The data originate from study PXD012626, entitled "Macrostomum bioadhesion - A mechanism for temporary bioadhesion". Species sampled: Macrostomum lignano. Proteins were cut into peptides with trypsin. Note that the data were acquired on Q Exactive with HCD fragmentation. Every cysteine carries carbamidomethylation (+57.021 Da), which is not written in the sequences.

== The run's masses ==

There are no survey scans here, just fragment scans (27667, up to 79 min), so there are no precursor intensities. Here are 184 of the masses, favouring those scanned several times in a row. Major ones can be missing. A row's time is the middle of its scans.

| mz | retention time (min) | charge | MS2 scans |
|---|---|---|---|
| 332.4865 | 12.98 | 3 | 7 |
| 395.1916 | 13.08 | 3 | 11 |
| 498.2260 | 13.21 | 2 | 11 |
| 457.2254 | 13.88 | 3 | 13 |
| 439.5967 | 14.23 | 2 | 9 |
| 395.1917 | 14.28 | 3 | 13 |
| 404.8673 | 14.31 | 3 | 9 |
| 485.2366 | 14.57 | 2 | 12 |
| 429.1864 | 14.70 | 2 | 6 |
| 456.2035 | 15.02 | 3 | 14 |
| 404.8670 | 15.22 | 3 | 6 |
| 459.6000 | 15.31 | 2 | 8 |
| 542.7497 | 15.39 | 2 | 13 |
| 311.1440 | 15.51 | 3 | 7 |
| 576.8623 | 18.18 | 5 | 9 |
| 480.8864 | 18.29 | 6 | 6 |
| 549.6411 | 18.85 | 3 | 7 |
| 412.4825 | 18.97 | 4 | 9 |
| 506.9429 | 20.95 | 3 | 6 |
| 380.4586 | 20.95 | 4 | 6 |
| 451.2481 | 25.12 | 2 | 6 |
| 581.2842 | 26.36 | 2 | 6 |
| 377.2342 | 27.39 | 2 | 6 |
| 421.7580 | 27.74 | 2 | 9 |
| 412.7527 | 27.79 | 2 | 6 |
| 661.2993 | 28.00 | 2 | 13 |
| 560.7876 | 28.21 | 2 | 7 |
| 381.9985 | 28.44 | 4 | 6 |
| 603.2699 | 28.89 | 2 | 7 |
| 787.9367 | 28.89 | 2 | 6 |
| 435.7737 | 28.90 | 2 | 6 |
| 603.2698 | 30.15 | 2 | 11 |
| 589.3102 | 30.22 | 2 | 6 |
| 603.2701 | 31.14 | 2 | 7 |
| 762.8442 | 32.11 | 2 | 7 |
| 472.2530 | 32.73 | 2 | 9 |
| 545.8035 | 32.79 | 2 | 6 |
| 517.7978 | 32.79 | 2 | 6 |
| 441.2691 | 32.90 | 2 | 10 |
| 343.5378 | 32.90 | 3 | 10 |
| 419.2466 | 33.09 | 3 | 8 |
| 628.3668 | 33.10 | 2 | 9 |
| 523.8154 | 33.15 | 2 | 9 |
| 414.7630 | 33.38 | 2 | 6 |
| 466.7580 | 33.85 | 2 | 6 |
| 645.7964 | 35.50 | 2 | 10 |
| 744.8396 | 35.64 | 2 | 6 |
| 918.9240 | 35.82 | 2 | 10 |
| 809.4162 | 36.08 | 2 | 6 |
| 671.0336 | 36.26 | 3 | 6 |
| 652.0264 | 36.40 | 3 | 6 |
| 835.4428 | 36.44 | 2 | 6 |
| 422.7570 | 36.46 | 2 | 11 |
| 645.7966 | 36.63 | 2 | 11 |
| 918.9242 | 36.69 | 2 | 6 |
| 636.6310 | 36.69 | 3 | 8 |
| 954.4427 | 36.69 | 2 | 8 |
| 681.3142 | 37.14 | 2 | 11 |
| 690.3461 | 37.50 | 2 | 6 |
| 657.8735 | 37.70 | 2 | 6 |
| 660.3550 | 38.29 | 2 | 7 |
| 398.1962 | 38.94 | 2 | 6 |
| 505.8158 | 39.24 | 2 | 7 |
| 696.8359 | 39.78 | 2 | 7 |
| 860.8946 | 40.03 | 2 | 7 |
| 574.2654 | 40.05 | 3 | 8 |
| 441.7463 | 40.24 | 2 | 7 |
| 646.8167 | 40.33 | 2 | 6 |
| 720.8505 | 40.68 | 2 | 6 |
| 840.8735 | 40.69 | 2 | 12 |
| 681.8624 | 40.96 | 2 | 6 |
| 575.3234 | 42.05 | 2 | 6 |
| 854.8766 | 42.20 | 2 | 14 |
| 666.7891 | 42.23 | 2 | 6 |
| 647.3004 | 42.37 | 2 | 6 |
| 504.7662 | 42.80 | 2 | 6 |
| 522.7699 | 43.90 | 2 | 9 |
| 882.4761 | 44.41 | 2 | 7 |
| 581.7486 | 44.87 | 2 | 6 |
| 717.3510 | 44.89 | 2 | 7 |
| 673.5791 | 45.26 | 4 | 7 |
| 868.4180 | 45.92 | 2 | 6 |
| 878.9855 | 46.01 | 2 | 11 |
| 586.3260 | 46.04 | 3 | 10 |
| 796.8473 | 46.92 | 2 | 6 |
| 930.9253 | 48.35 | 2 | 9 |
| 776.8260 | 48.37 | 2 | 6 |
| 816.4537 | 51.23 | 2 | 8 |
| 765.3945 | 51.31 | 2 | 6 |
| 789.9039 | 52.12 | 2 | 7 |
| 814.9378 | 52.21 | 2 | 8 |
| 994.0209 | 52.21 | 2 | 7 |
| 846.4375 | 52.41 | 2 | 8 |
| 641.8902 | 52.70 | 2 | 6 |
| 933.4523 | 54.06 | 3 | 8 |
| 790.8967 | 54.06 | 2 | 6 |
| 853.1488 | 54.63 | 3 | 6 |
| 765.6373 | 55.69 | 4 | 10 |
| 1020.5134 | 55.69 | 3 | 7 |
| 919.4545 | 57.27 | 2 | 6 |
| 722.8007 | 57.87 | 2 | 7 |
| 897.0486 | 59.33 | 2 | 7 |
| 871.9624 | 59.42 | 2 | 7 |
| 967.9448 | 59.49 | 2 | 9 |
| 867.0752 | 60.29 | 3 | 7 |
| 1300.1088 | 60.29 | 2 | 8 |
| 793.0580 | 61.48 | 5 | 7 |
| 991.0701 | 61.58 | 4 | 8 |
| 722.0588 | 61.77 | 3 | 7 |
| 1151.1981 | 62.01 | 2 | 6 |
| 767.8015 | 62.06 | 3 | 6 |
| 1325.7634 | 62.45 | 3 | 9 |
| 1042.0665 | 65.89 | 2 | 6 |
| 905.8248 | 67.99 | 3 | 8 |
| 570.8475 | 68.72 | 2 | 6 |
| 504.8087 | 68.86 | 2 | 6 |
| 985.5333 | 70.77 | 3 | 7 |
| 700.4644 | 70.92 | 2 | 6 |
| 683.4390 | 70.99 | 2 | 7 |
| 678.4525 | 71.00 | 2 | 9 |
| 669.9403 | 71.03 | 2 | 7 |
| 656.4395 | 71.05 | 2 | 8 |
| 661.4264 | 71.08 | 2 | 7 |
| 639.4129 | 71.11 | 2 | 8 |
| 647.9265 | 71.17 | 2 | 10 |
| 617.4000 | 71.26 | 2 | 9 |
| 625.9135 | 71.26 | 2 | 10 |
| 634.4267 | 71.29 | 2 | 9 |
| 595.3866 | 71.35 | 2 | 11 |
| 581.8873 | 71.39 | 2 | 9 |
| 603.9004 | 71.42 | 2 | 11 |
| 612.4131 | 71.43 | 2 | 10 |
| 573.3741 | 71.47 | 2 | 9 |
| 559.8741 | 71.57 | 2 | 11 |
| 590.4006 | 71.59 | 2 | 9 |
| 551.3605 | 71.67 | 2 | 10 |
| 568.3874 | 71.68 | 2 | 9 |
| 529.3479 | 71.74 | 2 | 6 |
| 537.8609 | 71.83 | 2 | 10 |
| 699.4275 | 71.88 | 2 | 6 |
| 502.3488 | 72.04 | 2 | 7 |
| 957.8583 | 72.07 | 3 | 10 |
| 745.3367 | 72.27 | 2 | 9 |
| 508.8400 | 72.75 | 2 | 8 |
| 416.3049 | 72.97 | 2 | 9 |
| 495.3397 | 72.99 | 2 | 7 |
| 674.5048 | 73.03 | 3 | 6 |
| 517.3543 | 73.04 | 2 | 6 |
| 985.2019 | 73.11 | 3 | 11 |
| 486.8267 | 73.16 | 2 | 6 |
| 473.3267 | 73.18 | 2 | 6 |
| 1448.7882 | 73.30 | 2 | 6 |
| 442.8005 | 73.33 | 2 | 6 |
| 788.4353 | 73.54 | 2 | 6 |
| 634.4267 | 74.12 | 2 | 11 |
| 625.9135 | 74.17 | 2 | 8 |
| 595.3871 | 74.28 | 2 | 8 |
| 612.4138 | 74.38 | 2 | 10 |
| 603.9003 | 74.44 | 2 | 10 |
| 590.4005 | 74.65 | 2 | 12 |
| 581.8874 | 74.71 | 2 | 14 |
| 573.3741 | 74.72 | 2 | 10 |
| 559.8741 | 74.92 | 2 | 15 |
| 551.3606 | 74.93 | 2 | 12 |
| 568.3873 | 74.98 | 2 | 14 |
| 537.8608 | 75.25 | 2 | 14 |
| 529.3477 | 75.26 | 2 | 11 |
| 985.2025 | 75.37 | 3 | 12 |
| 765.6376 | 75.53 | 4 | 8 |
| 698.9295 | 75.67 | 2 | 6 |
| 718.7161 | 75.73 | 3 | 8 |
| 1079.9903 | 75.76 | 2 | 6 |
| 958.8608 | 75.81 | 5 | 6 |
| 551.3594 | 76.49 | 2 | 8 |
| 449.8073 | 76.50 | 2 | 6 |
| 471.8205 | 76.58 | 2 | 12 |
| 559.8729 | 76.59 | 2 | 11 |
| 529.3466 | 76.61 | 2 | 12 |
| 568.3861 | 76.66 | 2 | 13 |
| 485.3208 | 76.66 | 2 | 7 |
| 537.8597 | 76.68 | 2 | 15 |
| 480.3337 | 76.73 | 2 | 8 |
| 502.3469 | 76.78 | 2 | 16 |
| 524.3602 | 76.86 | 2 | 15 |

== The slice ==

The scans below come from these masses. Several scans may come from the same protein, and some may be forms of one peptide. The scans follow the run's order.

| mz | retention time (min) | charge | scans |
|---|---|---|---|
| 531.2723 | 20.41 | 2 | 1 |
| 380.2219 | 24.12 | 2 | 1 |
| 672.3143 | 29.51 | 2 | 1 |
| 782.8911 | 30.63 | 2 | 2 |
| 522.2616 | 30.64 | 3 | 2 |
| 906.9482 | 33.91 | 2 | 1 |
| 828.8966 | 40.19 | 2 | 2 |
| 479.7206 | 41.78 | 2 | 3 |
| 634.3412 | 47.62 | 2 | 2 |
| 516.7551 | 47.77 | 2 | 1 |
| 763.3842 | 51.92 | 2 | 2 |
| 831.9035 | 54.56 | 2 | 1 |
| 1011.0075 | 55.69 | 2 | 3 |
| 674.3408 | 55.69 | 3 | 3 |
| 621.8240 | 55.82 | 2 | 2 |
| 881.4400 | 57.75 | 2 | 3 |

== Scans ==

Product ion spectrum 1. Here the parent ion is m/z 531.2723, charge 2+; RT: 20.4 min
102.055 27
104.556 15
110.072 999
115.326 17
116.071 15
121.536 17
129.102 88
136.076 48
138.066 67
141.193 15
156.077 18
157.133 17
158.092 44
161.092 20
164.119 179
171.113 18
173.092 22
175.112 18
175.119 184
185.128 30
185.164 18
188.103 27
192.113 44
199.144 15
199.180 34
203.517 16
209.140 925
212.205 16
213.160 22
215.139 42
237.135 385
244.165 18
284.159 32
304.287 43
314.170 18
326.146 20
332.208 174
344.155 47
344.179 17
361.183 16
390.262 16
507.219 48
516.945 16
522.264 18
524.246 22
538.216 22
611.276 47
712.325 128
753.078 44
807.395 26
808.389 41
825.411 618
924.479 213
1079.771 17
Labelled peaks: E immonium at 102.055 | H immonium at 110.072 | Y immonium at 136.076 | y1-NH3+ at 158.092 | y1+ at 175.119 | int(VL-CO) at 185.164 | a2+ at 209.140 | int(VL) at 213.160 | int(LT) at 215.139 | b2+ at 237.135 | b3-H2O+ at 332.208 | y3-NH3+ at 344.155 | y3+ at 361.183 | y4-NH3+ at 507.219 | precursor-H2O++ at 522.264 | y4+ at 524.246 | y5+ at 611.276 | y6+ at 712.325 | y7-H2O+ at 807.395 | y7-NH3+ at 808.389 | y7+ at 825.411 | y8+ at 924.479
Candidate: HVLTSYGER (0.99)
Source protein: EF-hand domain-containing protein (BOX15_Mlig029894g3, A0A267GMP6)

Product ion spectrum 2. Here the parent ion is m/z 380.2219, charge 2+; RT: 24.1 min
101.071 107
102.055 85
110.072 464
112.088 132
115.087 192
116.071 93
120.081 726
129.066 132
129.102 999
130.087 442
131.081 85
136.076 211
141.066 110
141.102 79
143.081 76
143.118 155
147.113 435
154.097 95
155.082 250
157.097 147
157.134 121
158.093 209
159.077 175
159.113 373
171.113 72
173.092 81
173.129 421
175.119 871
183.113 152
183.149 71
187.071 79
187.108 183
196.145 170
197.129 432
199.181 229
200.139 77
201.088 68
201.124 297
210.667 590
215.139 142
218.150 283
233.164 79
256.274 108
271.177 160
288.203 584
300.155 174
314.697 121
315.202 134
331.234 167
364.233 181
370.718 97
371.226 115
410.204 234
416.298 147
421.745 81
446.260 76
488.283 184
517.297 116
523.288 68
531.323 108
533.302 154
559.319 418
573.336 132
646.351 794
Labelled peaks: E immonium at 102.055 | R-NH3 immonium at 112.088 | y1-NH3+ at 158.093 | a2+ at 173.129 | y1+ at 175.119 | b2-H2O+ at 183.113 | b2+ at 201.124 | y2-NH3+ at 271.177 | y2+ at 288.203 | y4+ at 488.283 | y5+ at 559.319 | y6+ at 646.351
Candidate: ISAAELR (0.85); something unlisted (0.15)
Source protein: EF-hand domain-containing protein (BOX15_Mlig029894g3, A0A267GMP6)

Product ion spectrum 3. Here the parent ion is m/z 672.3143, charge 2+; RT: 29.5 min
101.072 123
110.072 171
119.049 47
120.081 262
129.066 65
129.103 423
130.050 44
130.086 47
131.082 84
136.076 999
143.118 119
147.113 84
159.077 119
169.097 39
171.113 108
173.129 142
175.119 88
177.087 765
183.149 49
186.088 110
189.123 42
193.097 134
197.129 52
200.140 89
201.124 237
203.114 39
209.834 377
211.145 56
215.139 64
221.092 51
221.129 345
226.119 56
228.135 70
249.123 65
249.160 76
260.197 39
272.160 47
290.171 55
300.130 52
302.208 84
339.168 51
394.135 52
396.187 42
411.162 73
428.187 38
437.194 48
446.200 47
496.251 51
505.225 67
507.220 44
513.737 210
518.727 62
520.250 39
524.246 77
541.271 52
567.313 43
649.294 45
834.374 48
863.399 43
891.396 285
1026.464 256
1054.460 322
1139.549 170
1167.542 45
Labelled peaks: Q immonium at 101.072 | F immonium at 120.081 | Y immonium at 136.076 | y2-H2O+ at 159.077 | int(IS-CO) at 173.129 | y2+ at 177.087 | int(GQ) at 186.088 | int(GY-CO) at 193.097 | int(IS) at 201.124 | int(GY) at 221.092 | a2+ at 221.129 | b2+ at 249.123 | y3-H2O+ at 272.160 | y3+ at 290.171 | b8-H2O++ at 437.194 | b8++ at 446.200 | b9-H2O++ at 518.727 | b4+ at 520.250 | b5+ at 649.294 | b7+ at 834.374 | a8+ at 863.399 | b8+ at 891.396 | a9+ at 1026.464 | b9+ at 1054.460 | a10+ at 1139.549 | b10+ at 1167.542
Candidate: TFDREGQGYISA (0.99)
Source protein: EF-hand domain-containing protein (BOX15_Mlig029894g3, A0A267GMP6)

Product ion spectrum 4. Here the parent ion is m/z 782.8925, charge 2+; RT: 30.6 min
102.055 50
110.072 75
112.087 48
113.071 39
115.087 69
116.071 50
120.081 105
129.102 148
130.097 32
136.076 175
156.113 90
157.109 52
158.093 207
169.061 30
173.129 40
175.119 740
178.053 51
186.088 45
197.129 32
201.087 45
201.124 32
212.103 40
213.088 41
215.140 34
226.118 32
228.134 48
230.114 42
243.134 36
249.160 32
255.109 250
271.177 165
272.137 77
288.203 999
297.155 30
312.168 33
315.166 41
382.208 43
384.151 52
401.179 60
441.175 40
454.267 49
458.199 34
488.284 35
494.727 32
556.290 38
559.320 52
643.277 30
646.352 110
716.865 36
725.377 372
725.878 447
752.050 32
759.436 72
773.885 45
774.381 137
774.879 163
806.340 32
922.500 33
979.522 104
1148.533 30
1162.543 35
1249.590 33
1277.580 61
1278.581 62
Against scan 2, the neutral mass is about 805.34 Da heavier. The peaks in common include scan 2's y1+, y2+, y4+, y5+ and y6+.
Labelled peaks: E immonium at 102.055 | R-NH3 immonium at 112.087 | Y immonium at 136.076 | y1-H2O+ at 157.109 | y1-NH3+ at 158.093 | int(IS-CO) at 173.129 | y1+ at 175.119 | int(GQ) at 186.088 | int(AE) at 201.087 | int(IS) at 201.124 | int(SAA-H2O) at 212.103 | int(EL-CO) at 215.140 | int(SAA) at 230.114 | int(EL) at 243.134 | b2-NH3+ at 255.109 | y2-NH3+ at 271.177 | b2+ at 272.137 | y2+ at 288.203 | b3-NH3+ at 384.151 | b3+ at 401.179 | b4-NH3+ at 441.175 | b4+ at 458.199 | y4+ at 488.284 | b9-H2O++ at 494.727 | y5+ at 559.320 | b6+ at 643.277 | y6+ at 646.352 | y13-NH3++ at 716.865 | y13++ at 725.377 | y13++ M+1 at 725.878 | y7+ at 759.436 | precursor-H2O++ at 773.885 | precursor-NH3++ at 774.381 | precursor-NH3++ M+1 at 774.879 | b7+ at 806.340 | y8+ at 922.500 | y9+ at 979.522 | b11+ at 1148.533 | a12+ at 1249.590 | b12+ at 1277.580 | b12+ M+1 at 1278.581
Candidate: DREGQGYISAAELR (0.99)
Source protein: EF-hand domain-containing protein (BOX15_Mlig029894g3, A0A267GMP6)

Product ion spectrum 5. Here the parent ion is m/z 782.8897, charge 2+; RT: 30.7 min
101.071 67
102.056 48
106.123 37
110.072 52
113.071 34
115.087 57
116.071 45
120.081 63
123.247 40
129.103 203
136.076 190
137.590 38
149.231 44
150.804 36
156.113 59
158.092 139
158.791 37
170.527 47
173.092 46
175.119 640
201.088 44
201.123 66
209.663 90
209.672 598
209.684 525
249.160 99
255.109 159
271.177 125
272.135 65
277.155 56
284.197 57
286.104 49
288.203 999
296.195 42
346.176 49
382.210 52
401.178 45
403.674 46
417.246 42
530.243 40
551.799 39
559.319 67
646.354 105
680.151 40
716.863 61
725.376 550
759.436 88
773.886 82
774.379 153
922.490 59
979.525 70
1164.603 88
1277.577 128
The same precursor as scan 4 and at about the same time. Shared peaks include that scan's b12+, y1+, y2+, y5+, y6+, y7+, y9+ and y13++.
Labelled peaks: Q immonium at 101.071 | E immonium at 102.056 | Y immonium at 136.076 | y1-NH3+ at 158.092 | int(AE-CO) at 173.092 | y1+ at 175.119 | int(AE) at 201.088 | int(IS) at 201.123 | int(YI-CO) at 249.160 | b2-NH3+ at 255.109 | y2-NH3+ at 271.177 | b2+ at 272.135 | int(YI) at 277.155 | y2+ at 288.203 | b3+ at 401.178 | b7++ at 403.674 | y3+ at 417.246 | b10-H2O++ at 530.243 | y5+ at 559.319 | y6+ at 646.354 | y13-NH3++ at 716.863 | y13++ at 725.376 | y7+ at 759.436 | precursor-H2O++ at 773.886 | precursor-NH3++ at 774.379 | y9+ at 979.525 | y11+ at 1164.603 | b12+ at 1277.577
Candidate: DREGQGYISAAELR (0.99)
Source protein: EF-hand domain-containing protein (BOX15_Mlig029894g3, A0A267GMP6)

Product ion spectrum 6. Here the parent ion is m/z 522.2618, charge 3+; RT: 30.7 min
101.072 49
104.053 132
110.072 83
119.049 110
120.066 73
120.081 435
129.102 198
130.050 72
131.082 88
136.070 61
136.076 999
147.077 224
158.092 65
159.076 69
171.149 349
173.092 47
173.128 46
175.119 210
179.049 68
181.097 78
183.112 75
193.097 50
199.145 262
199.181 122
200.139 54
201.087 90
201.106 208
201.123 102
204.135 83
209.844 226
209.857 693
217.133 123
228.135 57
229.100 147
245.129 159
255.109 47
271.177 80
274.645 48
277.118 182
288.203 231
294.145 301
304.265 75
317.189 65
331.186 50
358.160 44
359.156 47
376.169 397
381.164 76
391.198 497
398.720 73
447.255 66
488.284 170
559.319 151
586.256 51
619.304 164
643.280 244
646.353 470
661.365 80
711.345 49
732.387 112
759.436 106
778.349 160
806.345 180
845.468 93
The same neutral mass as scan 5, in a different charge state and at about the same time. Shared peaks include scan 5's y1+, y2+, y5+, y6+ and y7+.
Labelled peaks: Q immonium at 101.072 | Y immonium at 136.076 | y1-NH3+ at 158.092 | y1+ at 175.119 | b2-NH3+ at 255.109 | y2-NH3+ at 271.177 | y2+ at 288.203 | int(SAAE) at 359.156 | y4+ at 488.284 | y5+ at 559.319 | b5+ at 586.256 | b6+ at 643.280 | y6+ at 646.353 | y7+ at 759.436 | a7+ at 778.349 | b7+ at 806.345
Candidate: DREGQGYISAAELR (0.99)
Source protein: EF-hand domain-containing protein (BOX15_Mlig029894g3, A0A267GMP6)

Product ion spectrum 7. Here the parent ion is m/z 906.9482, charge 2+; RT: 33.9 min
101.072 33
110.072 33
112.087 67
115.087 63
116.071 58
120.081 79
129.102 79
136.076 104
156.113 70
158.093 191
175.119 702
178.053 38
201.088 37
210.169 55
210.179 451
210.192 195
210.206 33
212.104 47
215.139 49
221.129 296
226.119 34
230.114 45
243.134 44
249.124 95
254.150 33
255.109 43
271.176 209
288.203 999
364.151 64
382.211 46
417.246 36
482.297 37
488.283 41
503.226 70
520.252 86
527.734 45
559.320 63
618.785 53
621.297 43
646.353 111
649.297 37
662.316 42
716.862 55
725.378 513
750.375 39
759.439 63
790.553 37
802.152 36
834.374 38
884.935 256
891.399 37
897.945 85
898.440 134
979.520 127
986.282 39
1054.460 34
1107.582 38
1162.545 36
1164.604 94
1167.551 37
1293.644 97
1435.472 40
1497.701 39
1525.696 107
Against scan 4, the neutral mass is about 248.11 Da heavier. Shared peaks include scan 4's y1+, y2+, y4+, y5+, y6+, y7+, y9+ and y13++. Moved by the same mass: that scan's b2+ to 520.252 (b4+ here), b3+ to 649.297 (b5+ here), b6+ to 891.399 (b8+ here), b7+ to 1054.460 (b9+ here), b12+ to 1525.696 (b14+ here).
Labelled peaks: Q immonium at 101.072 | R-NH3 immonium at 112.087 | F immonium at 120.081 | Y immonium at 136.076 | y1-NH3+ at 158.093 | y1+ at 175.119 | int(AE) at 201.088 | int(SAA-H2O) at 212.104 | int(EL-CO) at 215.139 | a2+ at 221.129 | int(SAA) at 230.114 | int(EL) at 243.134 | b2+ at 249.124 | y2-NH3+ at 271.176 | y2+ at 288.203 | b3+ at 364.151 | y3+ at 417.246 | y4+ at 488.283 | b4-NH3+ at 503.226 | b4+ at 520.252 | b9++ at 527.734 | y5+ at 559.320 | b11-H2O++ at 618.785 | a5+ at 621.297 | y6+ at 646.353 | b5+ at 649.297 | y13-NH3++ at 716.862 | y13++ at 725.378 | y7+ at 759.439 | b7+ at 834.374 | b8+ at 891.399 | precursor-H2O++ at 897.945 | precursor-NH3++ at 898.440 | y9+ at 979.520 | b9+ at 1054.460 | y10+ at 1107.582 | y11+ at 1164.604 | b10+ at 1167.551 | y12+ at 1293.644 | a14+ at 1497.701 | b14+ at 1525.696
Candidate: TFDREGQGYISAAELR (0.99)
Source protein: EF-hand domain-containing protein (BOX15_Mlig029894g3, A0A267GMP6)

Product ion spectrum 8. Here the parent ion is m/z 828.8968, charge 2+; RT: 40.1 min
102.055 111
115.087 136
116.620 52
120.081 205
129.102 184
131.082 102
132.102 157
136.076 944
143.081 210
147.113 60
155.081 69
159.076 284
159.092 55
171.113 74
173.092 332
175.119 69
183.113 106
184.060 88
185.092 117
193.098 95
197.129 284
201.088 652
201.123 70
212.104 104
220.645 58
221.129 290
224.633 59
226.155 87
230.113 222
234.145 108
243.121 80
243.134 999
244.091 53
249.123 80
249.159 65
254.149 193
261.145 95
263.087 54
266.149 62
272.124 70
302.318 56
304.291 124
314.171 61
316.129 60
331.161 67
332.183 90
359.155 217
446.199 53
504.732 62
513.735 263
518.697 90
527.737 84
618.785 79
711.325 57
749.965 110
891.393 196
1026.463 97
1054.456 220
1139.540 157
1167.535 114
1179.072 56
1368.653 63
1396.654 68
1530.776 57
Relative to scan 7, this peptide measures about 156.10 Da lighter. Recurring here: that scan's b2+, b8+, b9+, b9++ and b10+. Shifted by that mass: that scan's y2+ to 132.102 (y1+ here), y3+ to 261.145 (y2+ here), y4+ to 332.183 (y3+ here).
Labelled peaks: E immonium at 102.055 | F immonium at 120.081 | y1+ at 132.102 | Y immonium at 136.076 | int(SAA-H2O) at 212.104 | a2+ at 221.129 | int(SAA) at 230.113 | y2-H2O+ at 243.134 | b2+ at 249.123 | y2+ at 261.145 | int(AAE) at 272.124 | y3-H2O+ at 314.171 | y3+ at 332.183 | int(SAAE) at 359.155 | b8++ at 446.199 | b9++ at 527.737 | b11-H2O++ at 618.785 | b8+ at 891.393 | a9+ at 1026.463 | b9+ at 1054.456 | b10+ at 1167.535 | a13+ at 1368.653 | b13+ at 1396.654
Candidate: TFDREGQGYISAAEL (0.99)
Source protein: EF-hand domain-containing protein (BOX15_Mlig029894g3, A0A267GMP6)

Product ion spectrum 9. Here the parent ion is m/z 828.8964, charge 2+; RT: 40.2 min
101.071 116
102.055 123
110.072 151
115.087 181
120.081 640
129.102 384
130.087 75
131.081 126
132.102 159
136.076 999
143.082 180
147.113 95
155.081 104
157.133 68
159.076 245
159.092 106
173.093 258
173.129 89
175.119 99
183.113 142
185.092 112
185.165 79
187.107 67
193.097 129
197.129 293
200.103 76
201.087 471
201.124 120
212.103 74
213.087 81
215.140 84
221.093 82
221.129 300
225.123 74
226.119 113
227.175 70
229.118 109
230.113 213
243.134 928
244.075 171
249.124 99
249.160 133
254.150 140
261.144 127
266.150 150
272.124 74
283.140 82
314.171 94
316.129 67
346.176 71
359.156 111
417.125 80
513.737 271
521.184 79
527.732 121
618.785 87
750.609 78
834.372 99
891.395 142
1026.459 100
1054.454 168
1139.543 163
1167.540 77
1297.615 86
The same precursor as scan 8 and at about the same time. The peaks in common include that scan's b2+, b8+, b9+, b9++, b10+, y1+ and y2+.
Labelled peaks: Q immonium at 101.071 | E immonium at 102.055 | F immonium at 120.081 | y1+ at 132.102 | Y immonium at 136.076 | int(SAA-H2O) at 212.103 | a2+ at 221.129 | int(SAA) at 230.113 | y2-H2O+ at 243.134 | b2+ at 249.124 | y2+ at 261.144 | int(AAE) at 272.124 | y3-H2O+ at 314.171 | int(SAAE) at 359.156 | b9++ at 527.732 | b11-H2O++ at 618.785 | b7+ at 834.372 | b8+ at 891.395 | a9+ at 1026.459 | b9+ at 1054.454 | a10+ at 1139.543 | b10+ at 1167.540
Candidate: TFDREGQGYISAAEL (0.99)
Source protein: EF-hand domain-containing protein (BOX15_Mlig029894g3, A0A267GMP6)

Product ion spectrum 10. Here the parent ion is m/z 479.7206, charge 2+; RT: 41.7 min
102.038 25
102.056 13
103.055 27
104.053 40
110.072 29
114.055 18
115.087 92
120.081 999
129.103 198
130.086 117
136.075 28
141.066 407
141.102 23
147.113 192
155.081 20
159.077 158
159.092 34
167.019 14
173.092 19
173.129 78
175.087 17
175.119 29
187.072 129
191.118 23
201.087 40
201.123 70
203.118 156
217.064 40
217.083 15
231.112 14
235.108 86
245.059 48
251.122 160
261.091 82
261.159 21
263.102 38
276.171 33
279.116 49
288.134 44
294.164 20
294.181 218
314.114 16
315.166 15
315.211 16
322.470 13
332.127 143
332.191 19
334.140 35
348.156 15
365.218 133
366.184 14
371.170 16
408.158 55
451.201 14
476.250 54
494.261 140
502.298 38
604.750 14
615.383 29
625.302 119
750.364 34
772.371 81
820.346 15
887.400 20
Labelled peaks: E immonium at 102.056 | M immonium at 104.053 | F immonium at 120.081 | y1-H2O+ at 129.103 | y1-NH3+ at 130.086 | y1+ at 147.113 | a2+ at 159.077 | int(EA-CO) at 173.092 | b2+ at 187.072 | int(EA) at 201.087 | int(DF-CO) at 235.108 | int(FM-CO) at 251.122 | int(ME) at 261.091 | int(DF) at 263.102 | y2-H2O+ at 276.171 | int(FM) at 279.116 | y2+ at 294.181 | int(MEA-H2O) at 314.114 | int(MEA) at 332.127 | b3+ at 334.140 | int(EAF) at 348.156 | y3+ at 365.218 | int(FME) at 408.158 | y4-H2O+ at 476.250 | y4+ at 494.261 | y5+ at 625.302 | y6+ at 772.371 | y7+ at 887.400
Candidate: ADFMEAFK (0.99)
Source protein: EF-hand domain-containing protein (BOX15_Mlig029894g3, A0A267GMP6)

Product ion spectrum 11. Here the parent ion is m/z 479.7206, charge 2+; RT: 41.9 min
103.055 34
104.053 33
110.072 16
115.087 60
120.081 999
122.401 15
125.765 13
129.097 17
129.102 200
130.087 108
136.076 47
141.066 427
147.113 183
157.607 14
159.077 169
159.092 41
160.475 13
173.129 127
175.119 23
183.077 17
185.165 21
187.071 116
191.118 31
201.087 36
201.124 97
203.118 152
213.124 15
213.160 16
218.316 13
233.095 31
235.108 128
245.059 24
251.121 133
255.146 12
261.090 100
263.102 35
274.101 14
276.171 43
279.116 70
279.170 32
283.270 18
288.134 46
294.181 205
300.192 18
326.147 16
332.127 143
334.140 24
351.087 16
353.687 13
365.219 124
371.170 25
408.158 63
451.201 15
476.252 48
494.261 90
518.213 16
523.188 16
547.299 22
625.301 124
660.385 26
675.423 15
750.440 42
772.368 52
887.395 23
Same precursor as scan 10 and at about the same time. Recurring here: scan 10's b3+, y1+, y2+, y3+, y4+, y5+, y6+ and y7+.
Labelled peaks: M immonium at 104.053 | F immonium at 120.081 | y1-H2O+ at 129.102 | y1-NH3+ at 130.087 | y1+ at 147.113 | a2+ at 159.077 | int(EA-H2O) at 183.077 | b2+ at 187.071 | int(EA) at 201.087 | int(ME-CO) at 233.095 | int(DF-CO) at 235.108 | int(FM-CO) at 251.121 | int(ME) at 261.090 | int(DF) at 263.102 | y2-H2O+ at 276.171 | int(FM) at 279.116 | y2+ at 294.181 | int(MEA) at 332.127 | b3+ at 334.140 | y3+ at 365.219 | int(FME) at 408.158 | y4-H2O+ at 476.252 | y4+ at 494.261 | int(DFME) at 523.188 | y5+ at 625.301 | y6+ at 772.368 | y7+ at 887.395
Candidate: ADFMEAFK (0.99)
Source protein: EF-hand domain-containing protein (BOX15_Mlig029894g3, A0A267GMP6)

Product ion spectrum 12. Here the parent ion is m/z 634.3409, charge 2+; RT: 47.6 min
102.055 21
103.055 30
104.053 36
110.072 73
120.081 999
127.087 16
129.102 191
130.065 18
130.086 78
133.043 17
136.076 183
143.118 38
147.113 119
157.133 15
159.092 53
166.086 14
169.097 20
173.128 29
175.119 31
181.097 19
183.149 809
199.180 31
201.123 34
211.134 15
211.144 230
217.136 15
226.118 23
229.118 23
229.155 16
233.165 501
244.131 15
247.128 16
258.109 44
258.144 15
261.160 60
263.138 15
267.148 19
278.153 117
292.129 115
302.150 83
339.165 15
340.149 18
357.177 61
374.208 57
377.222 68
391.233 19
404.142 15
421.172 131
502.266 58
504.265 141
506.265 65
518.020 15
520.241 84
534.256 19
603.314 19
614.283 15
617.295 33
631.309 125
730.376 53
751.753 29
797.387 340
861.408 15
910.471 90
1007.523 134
Labelled peaks: E immonium at 102.055 | M immonium at 104.053 | F immonium at 120.081 | y1-H2O+ at 129.102 | y1-NH3+ at 130.086 | Y immonium at 136.076 | y1+ at 147.113 | int(LP-CO) at 183.149 | int(EV-CO) at 201.123 | int(LP) at 211.144 | int(EV) at 229.118 | a2+ at 233.165 | int(QE) at 258.109 | b2+ at 261.160 | y2+ at 278.153 | int(YQ) at 292.129 | int(QEV-H2O) at 339.165 | int(QEV) at 357.177 | int(PIY) at 374.208 | y3+ at 377.222 | int(YQE) at 421.172 | int(PIYQ) at 502.266 | y8++ at 504.265 | y4+ at 506.265 | int(YQEV) at 520.241 | int(IYQE) at 534.256 | y5-NH3+ at 617.295 | int(PIYQE) at 631.309 | int(PIYQEV) at 730.376 | y6+ at 797.387 | y7+ at 910.471 | y8+ at 1007.523
Candidate: FLPIYQEVMK (0.99)
Source protein: EF-hand domain-containing protein (BOX15_Mlig029894g3, A0A267GMP6)

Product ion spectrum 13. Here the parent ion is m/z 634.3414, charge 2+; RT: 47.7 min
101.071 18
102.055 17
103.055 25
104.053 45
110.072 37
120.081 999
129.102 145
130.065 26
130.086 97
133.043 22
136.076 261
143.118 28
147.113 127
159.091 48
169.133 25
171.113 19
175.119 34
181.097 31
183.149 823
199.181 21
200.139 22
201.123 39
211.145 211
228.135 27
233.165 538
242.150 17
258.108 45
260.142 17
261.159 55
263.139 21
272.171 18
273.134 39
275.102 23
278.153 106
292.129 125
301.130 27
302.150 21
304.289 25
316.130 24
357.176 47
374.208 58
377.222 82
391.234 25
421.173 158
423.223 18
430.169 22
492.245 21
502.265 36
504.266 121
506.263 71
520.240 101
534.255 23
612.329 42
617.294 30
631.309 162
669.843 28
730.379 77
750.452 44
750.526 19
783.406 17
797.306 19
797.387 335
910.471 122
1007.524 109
The same precursor as scan 12 and at about the same time. Shared peaks include that scan's y1+, y2+, y3+, y4+, y6+, y7+, y8+ and y8++.
Labelled peaks: Q immonium at 101.071 | E immonium at 102.055 | M immonium at 104.053 | F immonium at 120.081 | y1-H2O+ at 129.102 | y1-NH3+ at 130.086 | Y immonium at 136.076 | y1+ at 147.113 | int(LP-CO) at 183.149 | int(LP) at 211.145 | a2+ at 233.165 | int(QE) at 258.108 | y2-H2O+ at 260.142 | b2+ at 261.159 | y2+ at 278.153 | int(YQ) at 292.129 | int(QEV) at 357.176 | int(PIY) at 374.208 | y3+ at 377.222 | int(YQE) at 421.173 | int(PIYQ) at 502.265 | y8++ at 504.266 | y4+ at 506.263 | int(YQEV) at 520.240 | int(IYQE) at 534.255 | y5-NH3+ at 617.294 | int(PIYQE) at 631.309 | int(PIYQEV) at 730.379 | y6+ at 797.387 | y7+ at 910.471 | y8+ at 1007.524
Candidate: FLPIYQEVMK (0.99)
Source protein: EF-hand domain-containing protein (BOX15_Mlig029894g3, A0A267GMP6)

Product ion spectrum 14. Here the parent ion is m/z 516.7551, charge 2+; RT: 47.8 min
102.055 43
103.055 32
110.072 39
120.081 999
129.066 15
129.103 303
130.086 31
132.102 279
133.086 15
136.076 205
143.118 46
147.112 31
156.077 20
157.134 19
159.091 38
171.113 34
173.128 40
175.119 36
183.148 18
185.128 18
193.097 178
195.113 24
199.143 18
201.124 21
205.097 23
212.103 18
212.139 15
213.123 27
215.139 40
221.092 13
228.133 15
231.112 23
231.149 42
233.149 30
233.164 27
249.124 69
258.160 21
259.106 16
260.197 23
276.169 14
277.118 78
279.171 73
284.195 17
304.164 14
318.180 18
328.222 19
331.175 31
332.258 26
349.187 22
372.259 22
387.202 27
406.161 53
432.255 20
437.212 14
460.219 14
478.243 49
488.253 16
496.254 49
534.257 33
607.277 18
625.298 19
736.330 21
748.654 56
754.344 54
Labelled peaks: E immonium at 102.055 | F immonium at 120.081 | y1+ at 132.102 | Y immonium at 136.076 | a2+ at 193.097 | b2+ at 221.092 | int(FE-CO) at 249.124 | int(FE-H2O) at 259.106 | int(KF) at 276.169 | int(FE) at 277.118 | y2+ at 279.171 | b3-H2O+ at 331.175 | b3+ at 349.187 | int(FEE) at 406.161 | b4-H2O+ at 478.243 | b4+ at 496.254 | int(KFEE) at 534.257 | b5+ at 625.298 | b6-H2O+ at 736.330 | b6+ at 754.344
Candidate: GYKFEEFL (0.99)
Source protein: EF-hand domain-containing protein (BOX15_Mlig029894g3, A0A267GMP6)

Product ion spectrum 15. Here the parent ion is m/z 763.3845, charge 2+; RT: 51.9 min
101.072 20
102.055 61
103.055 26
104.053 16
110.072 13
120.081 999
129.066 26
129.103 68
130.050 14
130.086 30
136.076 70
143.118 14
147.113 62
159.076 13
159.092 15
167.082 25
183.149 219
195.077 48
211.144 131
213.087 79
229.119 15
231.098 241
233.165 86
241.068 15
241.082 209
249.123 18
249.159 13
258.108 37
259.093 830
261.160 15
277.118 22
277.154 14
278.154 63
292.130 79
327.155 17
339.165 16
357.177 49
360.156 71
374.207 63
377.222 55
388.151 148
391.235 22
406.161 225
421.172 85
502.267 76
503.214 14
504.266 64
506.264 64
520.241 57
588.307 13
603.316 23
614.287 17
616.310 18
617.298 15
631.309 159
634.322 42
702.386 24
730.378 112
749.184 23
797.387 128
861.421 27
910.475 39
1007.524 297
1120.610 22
Relative to scan 13, this peptide measures about 258.09 Da heavier. Recurring here: scan 13's y1+, y2+, y3+, y4+, y6+, y7+, y8+ and y8++.
Labelled peaks: Q immonium at 101.072 | a1+ at 102.055 | M immonium at 104.053 | F immonium at 120.081 | y1-H2O+ at 129.103 | y1-NH3+ at 130.086 | Y immonium at 136.076 | y1+ at 147.113 | int(LP-CO) at 183.149 | int(LP) at 211.144 | int(EV) at 229.119 | a2+ at 231.098 | int(FL-CO) at 233.165 | b2-H2O+ at 241.082 | int(EF-CO) at 249.123 | int(IY-CO) at 249.159 | int(QE) at 258.108 | b2+ at 259.093 | int(FL) at 261.160 | int(EF) at 277.118 | int(IY) at 277.154 | y2+ at 278.154 | int(YQ) at 292.130 | int(QEV-H2O) at 339.165 | int(QEV) at 357.177 | int(PIY) at 374.207 | y3+ at 377.222 | b3-H2O+ at 388.151 | b3+ at 406.161 | int(YQE) at 421.172 | int(PIYQ) at 502.267 | y8++ at 504.266 | y4+ at 506.264 | int(YQEV) at 520.241 | y5-NH3+ at 617.298 | int(PIYQE) at 631.309 | y5+ at 634.322 | int(PIYQEV) at 730.378 | y6+ at 797.387 | y7+ at 910.475 | y8+ at 1007.524 | y9+ at 1120.610
Candidate: EEFLPIYQEVMK (0.99)
Source protein: EF-hand domain-containing protein (BOX15_Mlig029894g3, A0A267GMP6)

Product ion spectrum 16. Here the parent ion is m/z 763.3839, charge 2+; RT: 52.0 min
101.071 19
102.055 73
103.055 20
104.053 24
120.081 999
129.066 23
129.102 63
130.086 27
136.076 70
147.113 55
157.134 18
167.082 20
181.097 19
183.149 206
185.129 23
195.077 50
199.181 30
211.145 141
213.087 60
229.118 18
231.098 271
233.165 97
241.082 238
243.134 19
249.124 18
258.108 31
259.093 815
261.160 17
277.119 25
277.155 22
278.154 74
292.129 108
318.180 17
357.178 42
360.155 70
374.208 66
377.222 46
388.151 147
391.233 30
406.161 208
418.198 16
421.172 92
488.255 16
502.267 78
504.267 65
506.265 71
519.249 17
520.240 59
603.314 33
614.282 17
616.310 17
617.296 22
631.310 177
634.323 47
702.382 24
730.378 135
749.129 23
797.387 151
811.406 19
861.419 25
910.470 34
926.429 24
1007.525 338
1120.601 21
Same precursor as scan 15 and at about the same time. The peaks in common include that scan's y3+, y4+, y5+, y6+, y7+, y8+, y8++ and y9+.
Labelled peaks: Q immonium at 101.071 | a1+ at 102.055 | M immonium at 104.053 | F immonium at 120.081 | y1-H2O+ at 129.102 | y1-NH3+ at 130.086 | Y immonium at 136.076 | y1+ at 147.113 | int(LP-CO) at 183.149 | int(LP) at 211.145 | int(EV) at 229.118 | a2+ at 231.098 | int(FL-CO) at 233.165 | b2-H2O+ at 241.082 | int(EF-CO) at 249.124 | int(QE) at 258.108 | b2+ at 259.093 | int(FL) at 261.160 | int(EF) at 277.119 | int(IY) at 277.155 | y2+ at 278.154 | int(YQ) at 292.129 | int(QEV) at 357.178 | int(PIY) at 374.208 | y3+ at 377.222 | b3-H2O+ at 388.151 | b3+ at 406.161 | int(YQE) at 421.172 | y4-H2O+ at 488.255 | int(PIYQ) at 502.267 | y8++ at 504.267 | y4+ at 506.265 | b4+ at 519.249 | int(YQEV) at 520.240 | y5-H2O+ at 616.310 | y5-NH3+ at 617.296 | int(PIYQE) at 631.310 | y5+ at 634.323 | int(PIYQEV) at 730.378 | y6+ at 797.387 | y7+ at 910.470 | y8+ at 1007.525 | y9+ at 1120.601
Candidate: EEFLPIYQEVMK (0.99)
Source protein: EF-hand domain-containing protein (BOX15_Mlig029894g3, A0A267GMP6)

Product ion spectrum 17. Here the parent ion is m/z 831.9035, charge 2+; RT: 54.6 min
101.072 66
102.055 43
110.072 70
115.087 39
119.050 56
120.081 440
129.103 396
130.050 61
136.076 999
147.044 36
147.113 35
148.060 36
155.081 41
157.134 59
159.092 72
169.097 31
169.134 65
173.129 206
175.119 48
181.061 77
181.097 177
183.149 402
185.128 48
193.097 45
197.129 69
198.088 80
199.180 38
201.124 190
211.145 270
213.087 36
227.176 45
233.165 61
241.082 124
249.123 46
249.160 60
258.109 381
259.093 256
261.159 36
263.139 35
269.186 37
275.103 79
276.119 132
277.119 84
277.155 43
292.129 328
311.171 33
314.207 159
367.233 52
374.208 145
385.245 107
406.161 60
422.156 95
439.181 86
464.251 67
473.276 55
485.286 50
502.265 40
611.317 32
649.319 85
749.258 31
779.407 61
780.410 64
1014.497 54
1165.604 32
Labelled peaks: Q immonium at 101.072 | E immonium at 102.055 | F immonium at 120.081 | y1-H2O+ at 130.050 | Y immonium at 136.076 | y1+ at 148.060 | a2+ at 193.097 | y2-H2O+ at 258.109 | y2-NH3+ at 259.093 | y2+ at 276.119 | int(PIY) at 374.208 | int(FEE) at 406.161 | y3-NH3+ at 422.156 | y3+ at 439.181 | int(PIYQ) at 502.265 | y5+ at 649.319 | b8+ at 1014.497
Candidate: GYKFEEFLPIYQE (0.45); something unlisted (0.55)
Source protein: EF-hand domain-containing protein (BOX15_Mlig029894g3, A0A267GMP6), if the peptide is right

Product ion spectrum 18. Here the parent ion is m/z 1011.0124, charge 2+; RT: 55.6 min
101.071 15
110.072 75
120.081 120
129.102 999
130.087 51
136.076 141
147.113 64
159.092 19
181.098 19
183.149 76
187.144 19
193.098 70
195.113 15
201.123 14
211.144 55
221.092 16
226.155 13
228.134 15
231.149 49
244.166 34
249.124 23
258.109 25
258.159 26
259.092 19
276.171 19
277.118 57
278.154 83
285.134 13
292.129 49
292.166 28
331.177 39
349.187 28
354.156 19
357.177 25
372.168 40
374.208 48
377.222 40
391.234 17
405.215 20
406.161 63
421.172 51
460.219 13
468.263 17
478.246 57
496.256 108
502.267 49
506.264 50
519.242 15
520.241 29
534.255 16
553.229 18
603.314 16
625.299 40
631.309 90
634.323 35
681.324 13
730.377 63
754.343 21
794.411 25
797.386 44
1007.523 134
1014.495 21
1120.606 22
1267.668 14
Relative to scan 15, this peptide measures about 495.26 Da heavier. Recurring here: that scan's y1+, y2+, y3+, y4+, y5+, y6+, y8+ and y9+. Moved by the same mass: that scan's b2+ to 754.343 (b6+ here).
Labelled peaks: Q immonium at 101.071 | F immonium at 120.081 | y1-H2O+ at 129.102 | y1-NH3+ at 130.087 | Y immonium at 136.076 | y1+ at 147.113 | a2+ at 193.098 | b2+ at 221.092 | y2+ at 278.154 | b3-H2O+ at 331.177 | b3+ at 349.187 | int(QEV) at 357.177 | int(PIY) at 374.208 | y3+ at 377.222 | int(KFE) at 405.215 | int(FEE) at 406.161 | int(YQE) at 421.172 | a4+ at 468.263 | b4-H2O+ at 478.246 | b4+ at 496.256 | int(PIYQ) at 502.267 | y4+ at 506.264 | int(EEFL) at 519.242 | int(YQEV) at 520.241 | int(KFEE) at 534.255 | int(FEEF) at 553.229 | b5+ at 625.299 | int(PIYQE) at 631.309 | y5+ at 634.323 | int(PIYQEV) at 730.377 | b6+ at 754.343 | y6+ at 797.386 | y8+ at 1007.523 | b8+ at 1014.495 | y9+ at 1120.606 | y10+ at 1267.668
Candidate: GYKFEEFLPIYQEVMK (0.99)
Source protein: EF-hand domain-containing protein (BOX15_Mlig029894g3, A0A267GMP6)

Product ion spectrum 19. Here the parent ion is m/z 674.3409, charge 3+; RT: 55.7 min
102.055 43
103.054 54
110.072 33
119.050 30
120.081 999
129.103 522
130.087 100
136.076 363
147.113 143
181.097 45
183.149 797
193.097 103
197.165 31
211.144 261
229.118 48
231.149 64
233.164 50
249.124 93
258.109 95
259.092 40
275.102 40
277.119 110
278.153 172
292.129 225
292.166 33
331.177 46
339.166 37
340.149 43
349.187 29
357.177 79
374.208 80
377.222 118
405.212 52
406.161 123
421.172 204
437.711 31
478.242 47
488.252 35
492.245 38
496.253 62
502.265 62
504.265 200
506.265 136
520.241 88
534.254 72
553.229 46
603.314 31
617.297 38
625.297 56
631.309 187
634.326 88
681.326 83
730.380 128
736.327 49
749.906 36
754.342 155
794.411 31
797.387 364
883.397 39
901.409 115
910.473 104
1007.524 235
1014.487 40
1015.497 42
Same neutral mass as scan 18, in a different charge state and at about the same time. The peaks in common include scan 18's b8+, y1+, y2+, y3+, y4+, y5+, y6+ and y8+.
Labelled peaks: E immonium at 102.055 | F immonium at 120.081 | y1-H2O+ at 129.103 | y1-NH3+ at 130.087 | Y immonium at 136.076 | y1+ at 147.113 | int(LP-CO) at 183.149 | a2+ at 193.097 | int(LP) at 211.144 | int(EV) at 229.118 | int(FE-CO) at 249.124 | int(QE) at 258.109 | int(EE) at 259.092 | int(FE) at 277.119 | y2+ at 278.153 | int(YQ) at 292.129 | int(YK) at 292.166 | b3-H2O+ at 331.177 | int(QEV-H2O) at 339.166 | b3+ at 349.187 | int(QEV) at 357.177 | int(PIY) at 374.208 | y3+ at 377.222 | int(KFE) at 405.212 | int(FEE) at 406.161 | int(YQE) at 421.172 | b4-H2O+ at 478.242 | y4-H2O+ at 488.252 | b4+ at 496.253 | int(PIYQ) at 502.265 | y8++ at 504.265 | y4+ at 506.265 | int(YQEV) at 520.241 | int(KFEE) at 534.254 | int(FEEF) at 553.229 | y5-NH3+ at 617.297 | b5+ at 625.297 | int(PIYQE) at 631.309 | y5+ at 634.326 | int(PIYQEV) at 730.380 | b6-H2O+ at 736.327 | b6+ at 754.342 | y6+ at 797.387 | b7-H2O+ at 883.397 | b7+ at 901.409 | y7+ at 910.473 | y8+ at 1007.524 | b8+ at 1014.487 | b8+ M+1 at 1015.497
Candidate: GYKFEEFLPIYQEVMK (0.99)
Source protein: EF-hand domain-containing protein (BOX15_Mlig029894g3, A0A267GMP6)

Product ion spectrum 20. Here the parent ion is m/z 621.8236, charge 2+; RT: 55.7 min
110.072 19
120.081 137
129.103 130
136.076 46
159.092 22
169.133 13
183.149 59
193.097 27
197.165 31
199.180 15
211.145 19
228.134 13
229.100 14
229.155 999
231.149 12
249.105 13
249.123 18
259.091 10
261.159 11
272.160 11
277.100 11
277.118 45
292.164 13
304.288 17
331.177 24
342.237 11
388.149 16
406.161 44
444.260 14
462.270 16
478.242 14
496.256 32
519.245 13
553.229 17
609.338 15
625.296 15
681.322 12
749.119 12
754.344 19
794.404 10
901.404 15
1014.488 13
Relative to scan 14, the neutral mass is about 210.14 Da heavier. Recurring here: scan 14's b4+, b5+ and b6+. Shifted by that mass: scan 14's y1+ to 342.237 (y3+ here).
Labelled peaks: F immonium at 120.081 | Y immonium at 136.076 | a2+ at 193.097 | y2-H2O+ at 211.145 | y2+ at 229.155 | int(FE-CO) at 249.123 | int(EE) at 259.091 | int(FL) at 261.159 | int(FE) at 277.118 | int(YK) at 292.164 | b3-H2O+ at 331.177 | y3+ at 342.237 | int(FEE-H2O) at 388.149 | int(FEE) at 406.161 | b4-H2O+ at 478.242 | b4+ at 496.256 | int(EEFL) at 519.245 | int(FEEF) at 553.229 | b5+ at 625.296 | b6+ at 754.344 | b7+ at 901.404 | b8+ at 1014.488
Candidate: GYKFEEFLPI (0.99)
Source protein: EF-hand domain-containing protein (BOX15_Mlig029894g3, A0A267GMP6)

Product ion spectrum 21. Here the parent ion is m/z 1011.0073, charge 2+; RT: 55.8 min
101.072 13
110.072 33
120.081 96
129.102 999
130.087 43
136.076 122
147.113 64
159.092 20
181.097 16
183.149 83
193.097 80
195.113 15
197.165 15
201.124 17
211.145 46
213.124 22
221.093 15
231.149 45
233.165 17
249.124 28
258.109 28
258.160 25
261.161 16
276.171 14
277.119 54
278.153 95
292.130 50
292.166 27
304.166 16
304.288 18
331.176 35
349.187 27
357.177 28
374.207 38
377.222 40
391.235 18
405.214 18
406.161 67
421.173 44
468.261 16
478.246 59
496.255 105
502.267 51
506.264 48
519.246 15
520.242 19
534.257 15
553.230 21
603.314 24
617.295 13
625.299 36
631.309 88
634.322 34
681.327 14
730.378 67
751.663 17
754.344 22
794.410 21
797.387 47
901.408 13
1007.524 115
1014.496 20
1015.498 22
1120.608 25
Same neutral mass as scan 19, at another charge and at about the same time. Shared peaks include that scan's b8+, y1+, y2+, y3+, y4+, y5+, y6+ and y8+.
Labelled peaks: Q immonium at 101.072 | F immonium at 120.081 | y1-H2O+ at 129.102 | y1-NH3+ at 130.087 | Y immonium at 136.076 | y1+ at 147.113 | a2+ at 193.097 | b2+ at 221.093 | y2+ at 278.153 | b3-H2O+ at 331.176 | b3+ at 349.187 | int(QEV) at 357.177 | int(PIY) at 374.207 | y3+ at 377.222 | int(KFE) at 405.214 | int(FEE) at 406.161 | int(YQE) at 421.173 | a4+ at 468.261 | b4-H2O+ at 478.246 | b4+ at 496.255 | int(PIYQ) at 502.267 | y4+ at 506.264 | int(EEFL) at 519.246 | int(YQEV) at 520.242 | int(KFEE) at 534.257 | int(FEEF) at 553.230 | y5-NH3+ at 617.295 | b5+ at 625.299 | int(PIYQE) at 631.309 | y5+ at 634.322 | int(PIYQEV) at 730.378 | b6+ at 754.344 | y6+ at 797.387 | b7+ at 901.408 | y8+ at 1007.524 | b8+ at 1014.496 | b8+ M+1 at 1015.498 | y9+ at 1120.608
Candidate: GYKFEEFLPIYQEVMK (0.99)
Source protein: EF-hand domain-containing protein (BOX15_Mlig029894g3, A0A267GMP6)

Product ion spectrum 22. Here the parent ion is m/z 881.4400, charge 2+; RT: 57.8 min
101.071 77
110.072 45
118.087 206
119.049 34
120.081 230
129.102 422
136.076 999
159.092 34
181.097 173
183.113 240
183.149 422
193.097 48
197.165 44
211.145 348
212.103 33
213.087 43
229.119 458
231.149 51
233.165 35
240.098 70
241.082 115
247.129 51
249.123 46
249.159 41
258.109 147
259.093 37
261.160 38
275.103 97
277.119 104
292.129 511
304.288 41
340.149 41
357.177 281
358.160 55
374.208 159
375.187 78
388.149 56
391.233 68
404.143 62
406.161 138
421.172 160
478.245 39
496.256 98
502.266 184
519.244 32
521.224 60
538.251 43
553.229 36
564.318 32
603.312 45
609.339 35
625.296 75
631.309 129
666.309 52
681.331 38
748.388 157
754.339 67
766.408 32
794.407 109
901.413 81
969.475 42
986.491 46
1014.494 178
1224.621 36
Relative to scan 21, the neutral mass is about 259.13 Da lighter. The peaks in common include scan 21's b4+, b5+, b6+, b7+ and b8+. Shifted by that mass: that scan's y3+ to 118.087 (y1+ here), y4+ to 247.129 (y2+ here), y5+ to 375.187 (y3+ here), y6+ to 538.251 (y4+ here), y8+ to 748.388 (y6+ here).
Labelled peaks: Q immonium at 101.071 | y1+ at 118.087 | F immonium at 120.081 | Y immonium at 136.076 | int(LP-CO) at 183.149 | a2+ at 193.097 | int(LP) at 211.145 | y2-H2O+ at 229.119 | int(FL-CO) at 233.165 | int(QE-H2O) at 240.098 | int(EE-H2O) at 241.082 | y2+ at 247.129 | int(FE-CO) at 249.123 | int(QE) at 258.109 | int(EE) at 259.093 | int(FL) at 261.160 | int(FE) at 277.119 | int(YQ) at 292.129 | y3-H2O+ at 357.177 | y3-NH3+ at 358.160 | int(PIY) at 374.208 | y3+ at 375.187 | int(FEE-H2O) at 388.149 | int(FEE) at 406.161 | int(YQE) at 421.172 | b4-H2O+ at 478.245 | b4+ at 496.256 | int(PIYQ) at 502.266 | int(EEFL) at 519.244 | y4-NH3+ at 521.224 | y4+ at 538.251 | int(FEEF) at 553.229 | b5+ at 625.296 | int(PIYQE) at 631.309 | y6+ at 748.388 | b6+ at 754.339 | b7+ at 901.413 | a8+ at 986.491 | b8+ at 1014.494 | b10+ at 1224.621
Candidate: GYKFEEFLPIYQEV (0.99)
Source protein: EF-hand domain-containing protein (BOX15_Mlig029894g3, A0A267GMP6)

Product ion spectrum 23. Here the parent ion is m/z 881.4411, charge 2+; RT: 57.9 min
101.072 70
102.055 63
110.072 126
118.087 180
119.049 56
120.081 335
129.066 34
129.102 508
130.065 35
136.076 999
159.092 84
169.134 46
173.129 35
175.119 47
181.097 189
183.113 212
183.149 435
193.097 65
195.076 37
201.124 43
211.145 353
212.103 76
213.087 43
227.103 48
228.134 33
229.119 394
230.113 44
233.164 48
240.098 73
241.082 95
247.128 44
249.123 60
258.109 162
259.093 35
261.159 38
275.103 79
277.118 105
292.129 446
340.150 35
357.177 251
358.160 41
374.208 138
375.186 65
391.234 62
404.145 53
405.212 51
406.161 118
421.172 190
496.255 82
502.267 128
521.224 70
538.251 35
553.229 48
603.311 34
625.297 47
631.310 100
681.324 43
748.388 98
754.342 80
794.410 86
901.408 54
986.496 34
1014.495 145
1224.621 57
The same precursor as scan 22 and at about the same time. Recurring here: scan 22's b7+, b8+, b10+, y1+, y2+, y3+, y4+ and y6+.
Labelled peaks: Q immonium at 101.072 | E immonium at 102.055 | y1+ at 118.087 | F immonium at 120.081 | Y immonium at 136.076 | a2+ at 193.097 | y2-H2O+ at 229.119 | y2+ at 247.128 | y3-H2O+ at 357.177 | y3-NH3+ at 358.160 | int(PIY) at 374.208 | y3+ at 375.186 | int(KFE) at 405.212 | int(FEE) at 406.161 | int(YQE) at 421.172 | b4+ at 496.255 | int(PIYQ) at 502.267 | y4-NH3+ at 521.224 | y4+ at 538.251 | int(FEEF) at 553.229 | b5+ at 625.297 | int(PIYQE) at 631.310 | y6+ at 748.388 | b6+ at 754.342 | b7+ at 901.408 | a8+ at 986.496 | b8+ at 1014.495 | b10+ at 1224.621
Candidate: GYKFEEFLPIYQEV (0.99)
Source protein: EF-hand domain-containing protein (BOX15_Mlig029894g3, A0A267GMP6)

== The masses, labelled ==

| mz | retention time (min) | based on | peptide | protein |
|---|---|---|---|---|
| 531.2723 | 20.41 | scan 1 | HVLTSYGER | EF-hand domain-containing protein (A0A267GMP6) |
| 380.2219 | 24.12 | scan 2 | ISAAELR | EF-hand domain-containing protein (A0A267GMP6) |
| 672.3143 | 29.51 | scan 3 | TFDREGQGYISA | EF-hand domain-containing protein (A0A267GMP6) |
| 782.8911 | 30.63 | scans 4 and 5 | DREGQGYISAAELR | EF-hand domain-containing protein (A0A267GMP6) |
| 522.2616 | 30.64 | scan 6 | DREGQGYISAAELR | EF-hand domain-containing protein (A0A267GMP6) |
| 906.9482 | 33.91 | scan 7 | TFDREGQGYISAAELR | EF-hand domain-containing protein (A0A267GMP6) |
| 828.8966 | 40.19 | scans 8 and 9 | TFDREGQGYISAAEL | EF-hand domain-containing protein (A0A267GMP6) |
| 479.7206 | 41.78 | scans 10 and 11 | ADFMEAFK | EF-hand domain-containing protein (A0A267GMP6) |
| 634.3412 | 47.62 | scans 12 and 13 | FLPIYQEVMK | EF-hand domain-containing protein (A0A267GMP6) |
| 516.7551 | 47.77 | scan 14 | GYKFEEFL | EF-hand domain-containing protein (A0A267GMP6) |
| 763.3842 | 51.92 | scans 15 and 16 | EEFLPIYQEVMK | EF-hand domain-containing protein (A0A267GMP6) |
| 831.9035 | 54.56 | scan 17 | GYKFEEFLPIYQE (only a guess) | EF-hand domain-containing protein (A0A267GMP6), if the peptide is right |
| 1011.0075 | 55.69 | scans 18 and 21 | GYKFEEFLPIYQEVMK | EF-hand domain-containing protein (A0A267GMP6) |
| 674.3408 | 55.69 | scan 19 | GYKFEEFLPIYQEVMK | EF-hand domain-containing protein (A0A267GMP6) |
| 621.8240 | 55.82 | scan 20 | GYKFEEFLPI | EF-hand domain-containing protein (A0A267GMP6) |
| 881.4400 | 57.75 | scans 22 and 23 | GYKFEEFLPIYQEV | EF-hand domain-containing protein (A0A267GMP6) |

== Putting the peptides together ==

- Scans 1, 2, 3, 4, 5, 6, 7, 8, 9, 10, 11, 12, 13, 14, 15, 16, 18, 19, 20, 21, 22 and 23: 13 peptides of EF-hand domain-containing protein (BOX15_Mlig029894g3, A0A267GMP6). These scans cover residues 111-126 and 134-166 of its 204 residues. Scan 17 may belong here too.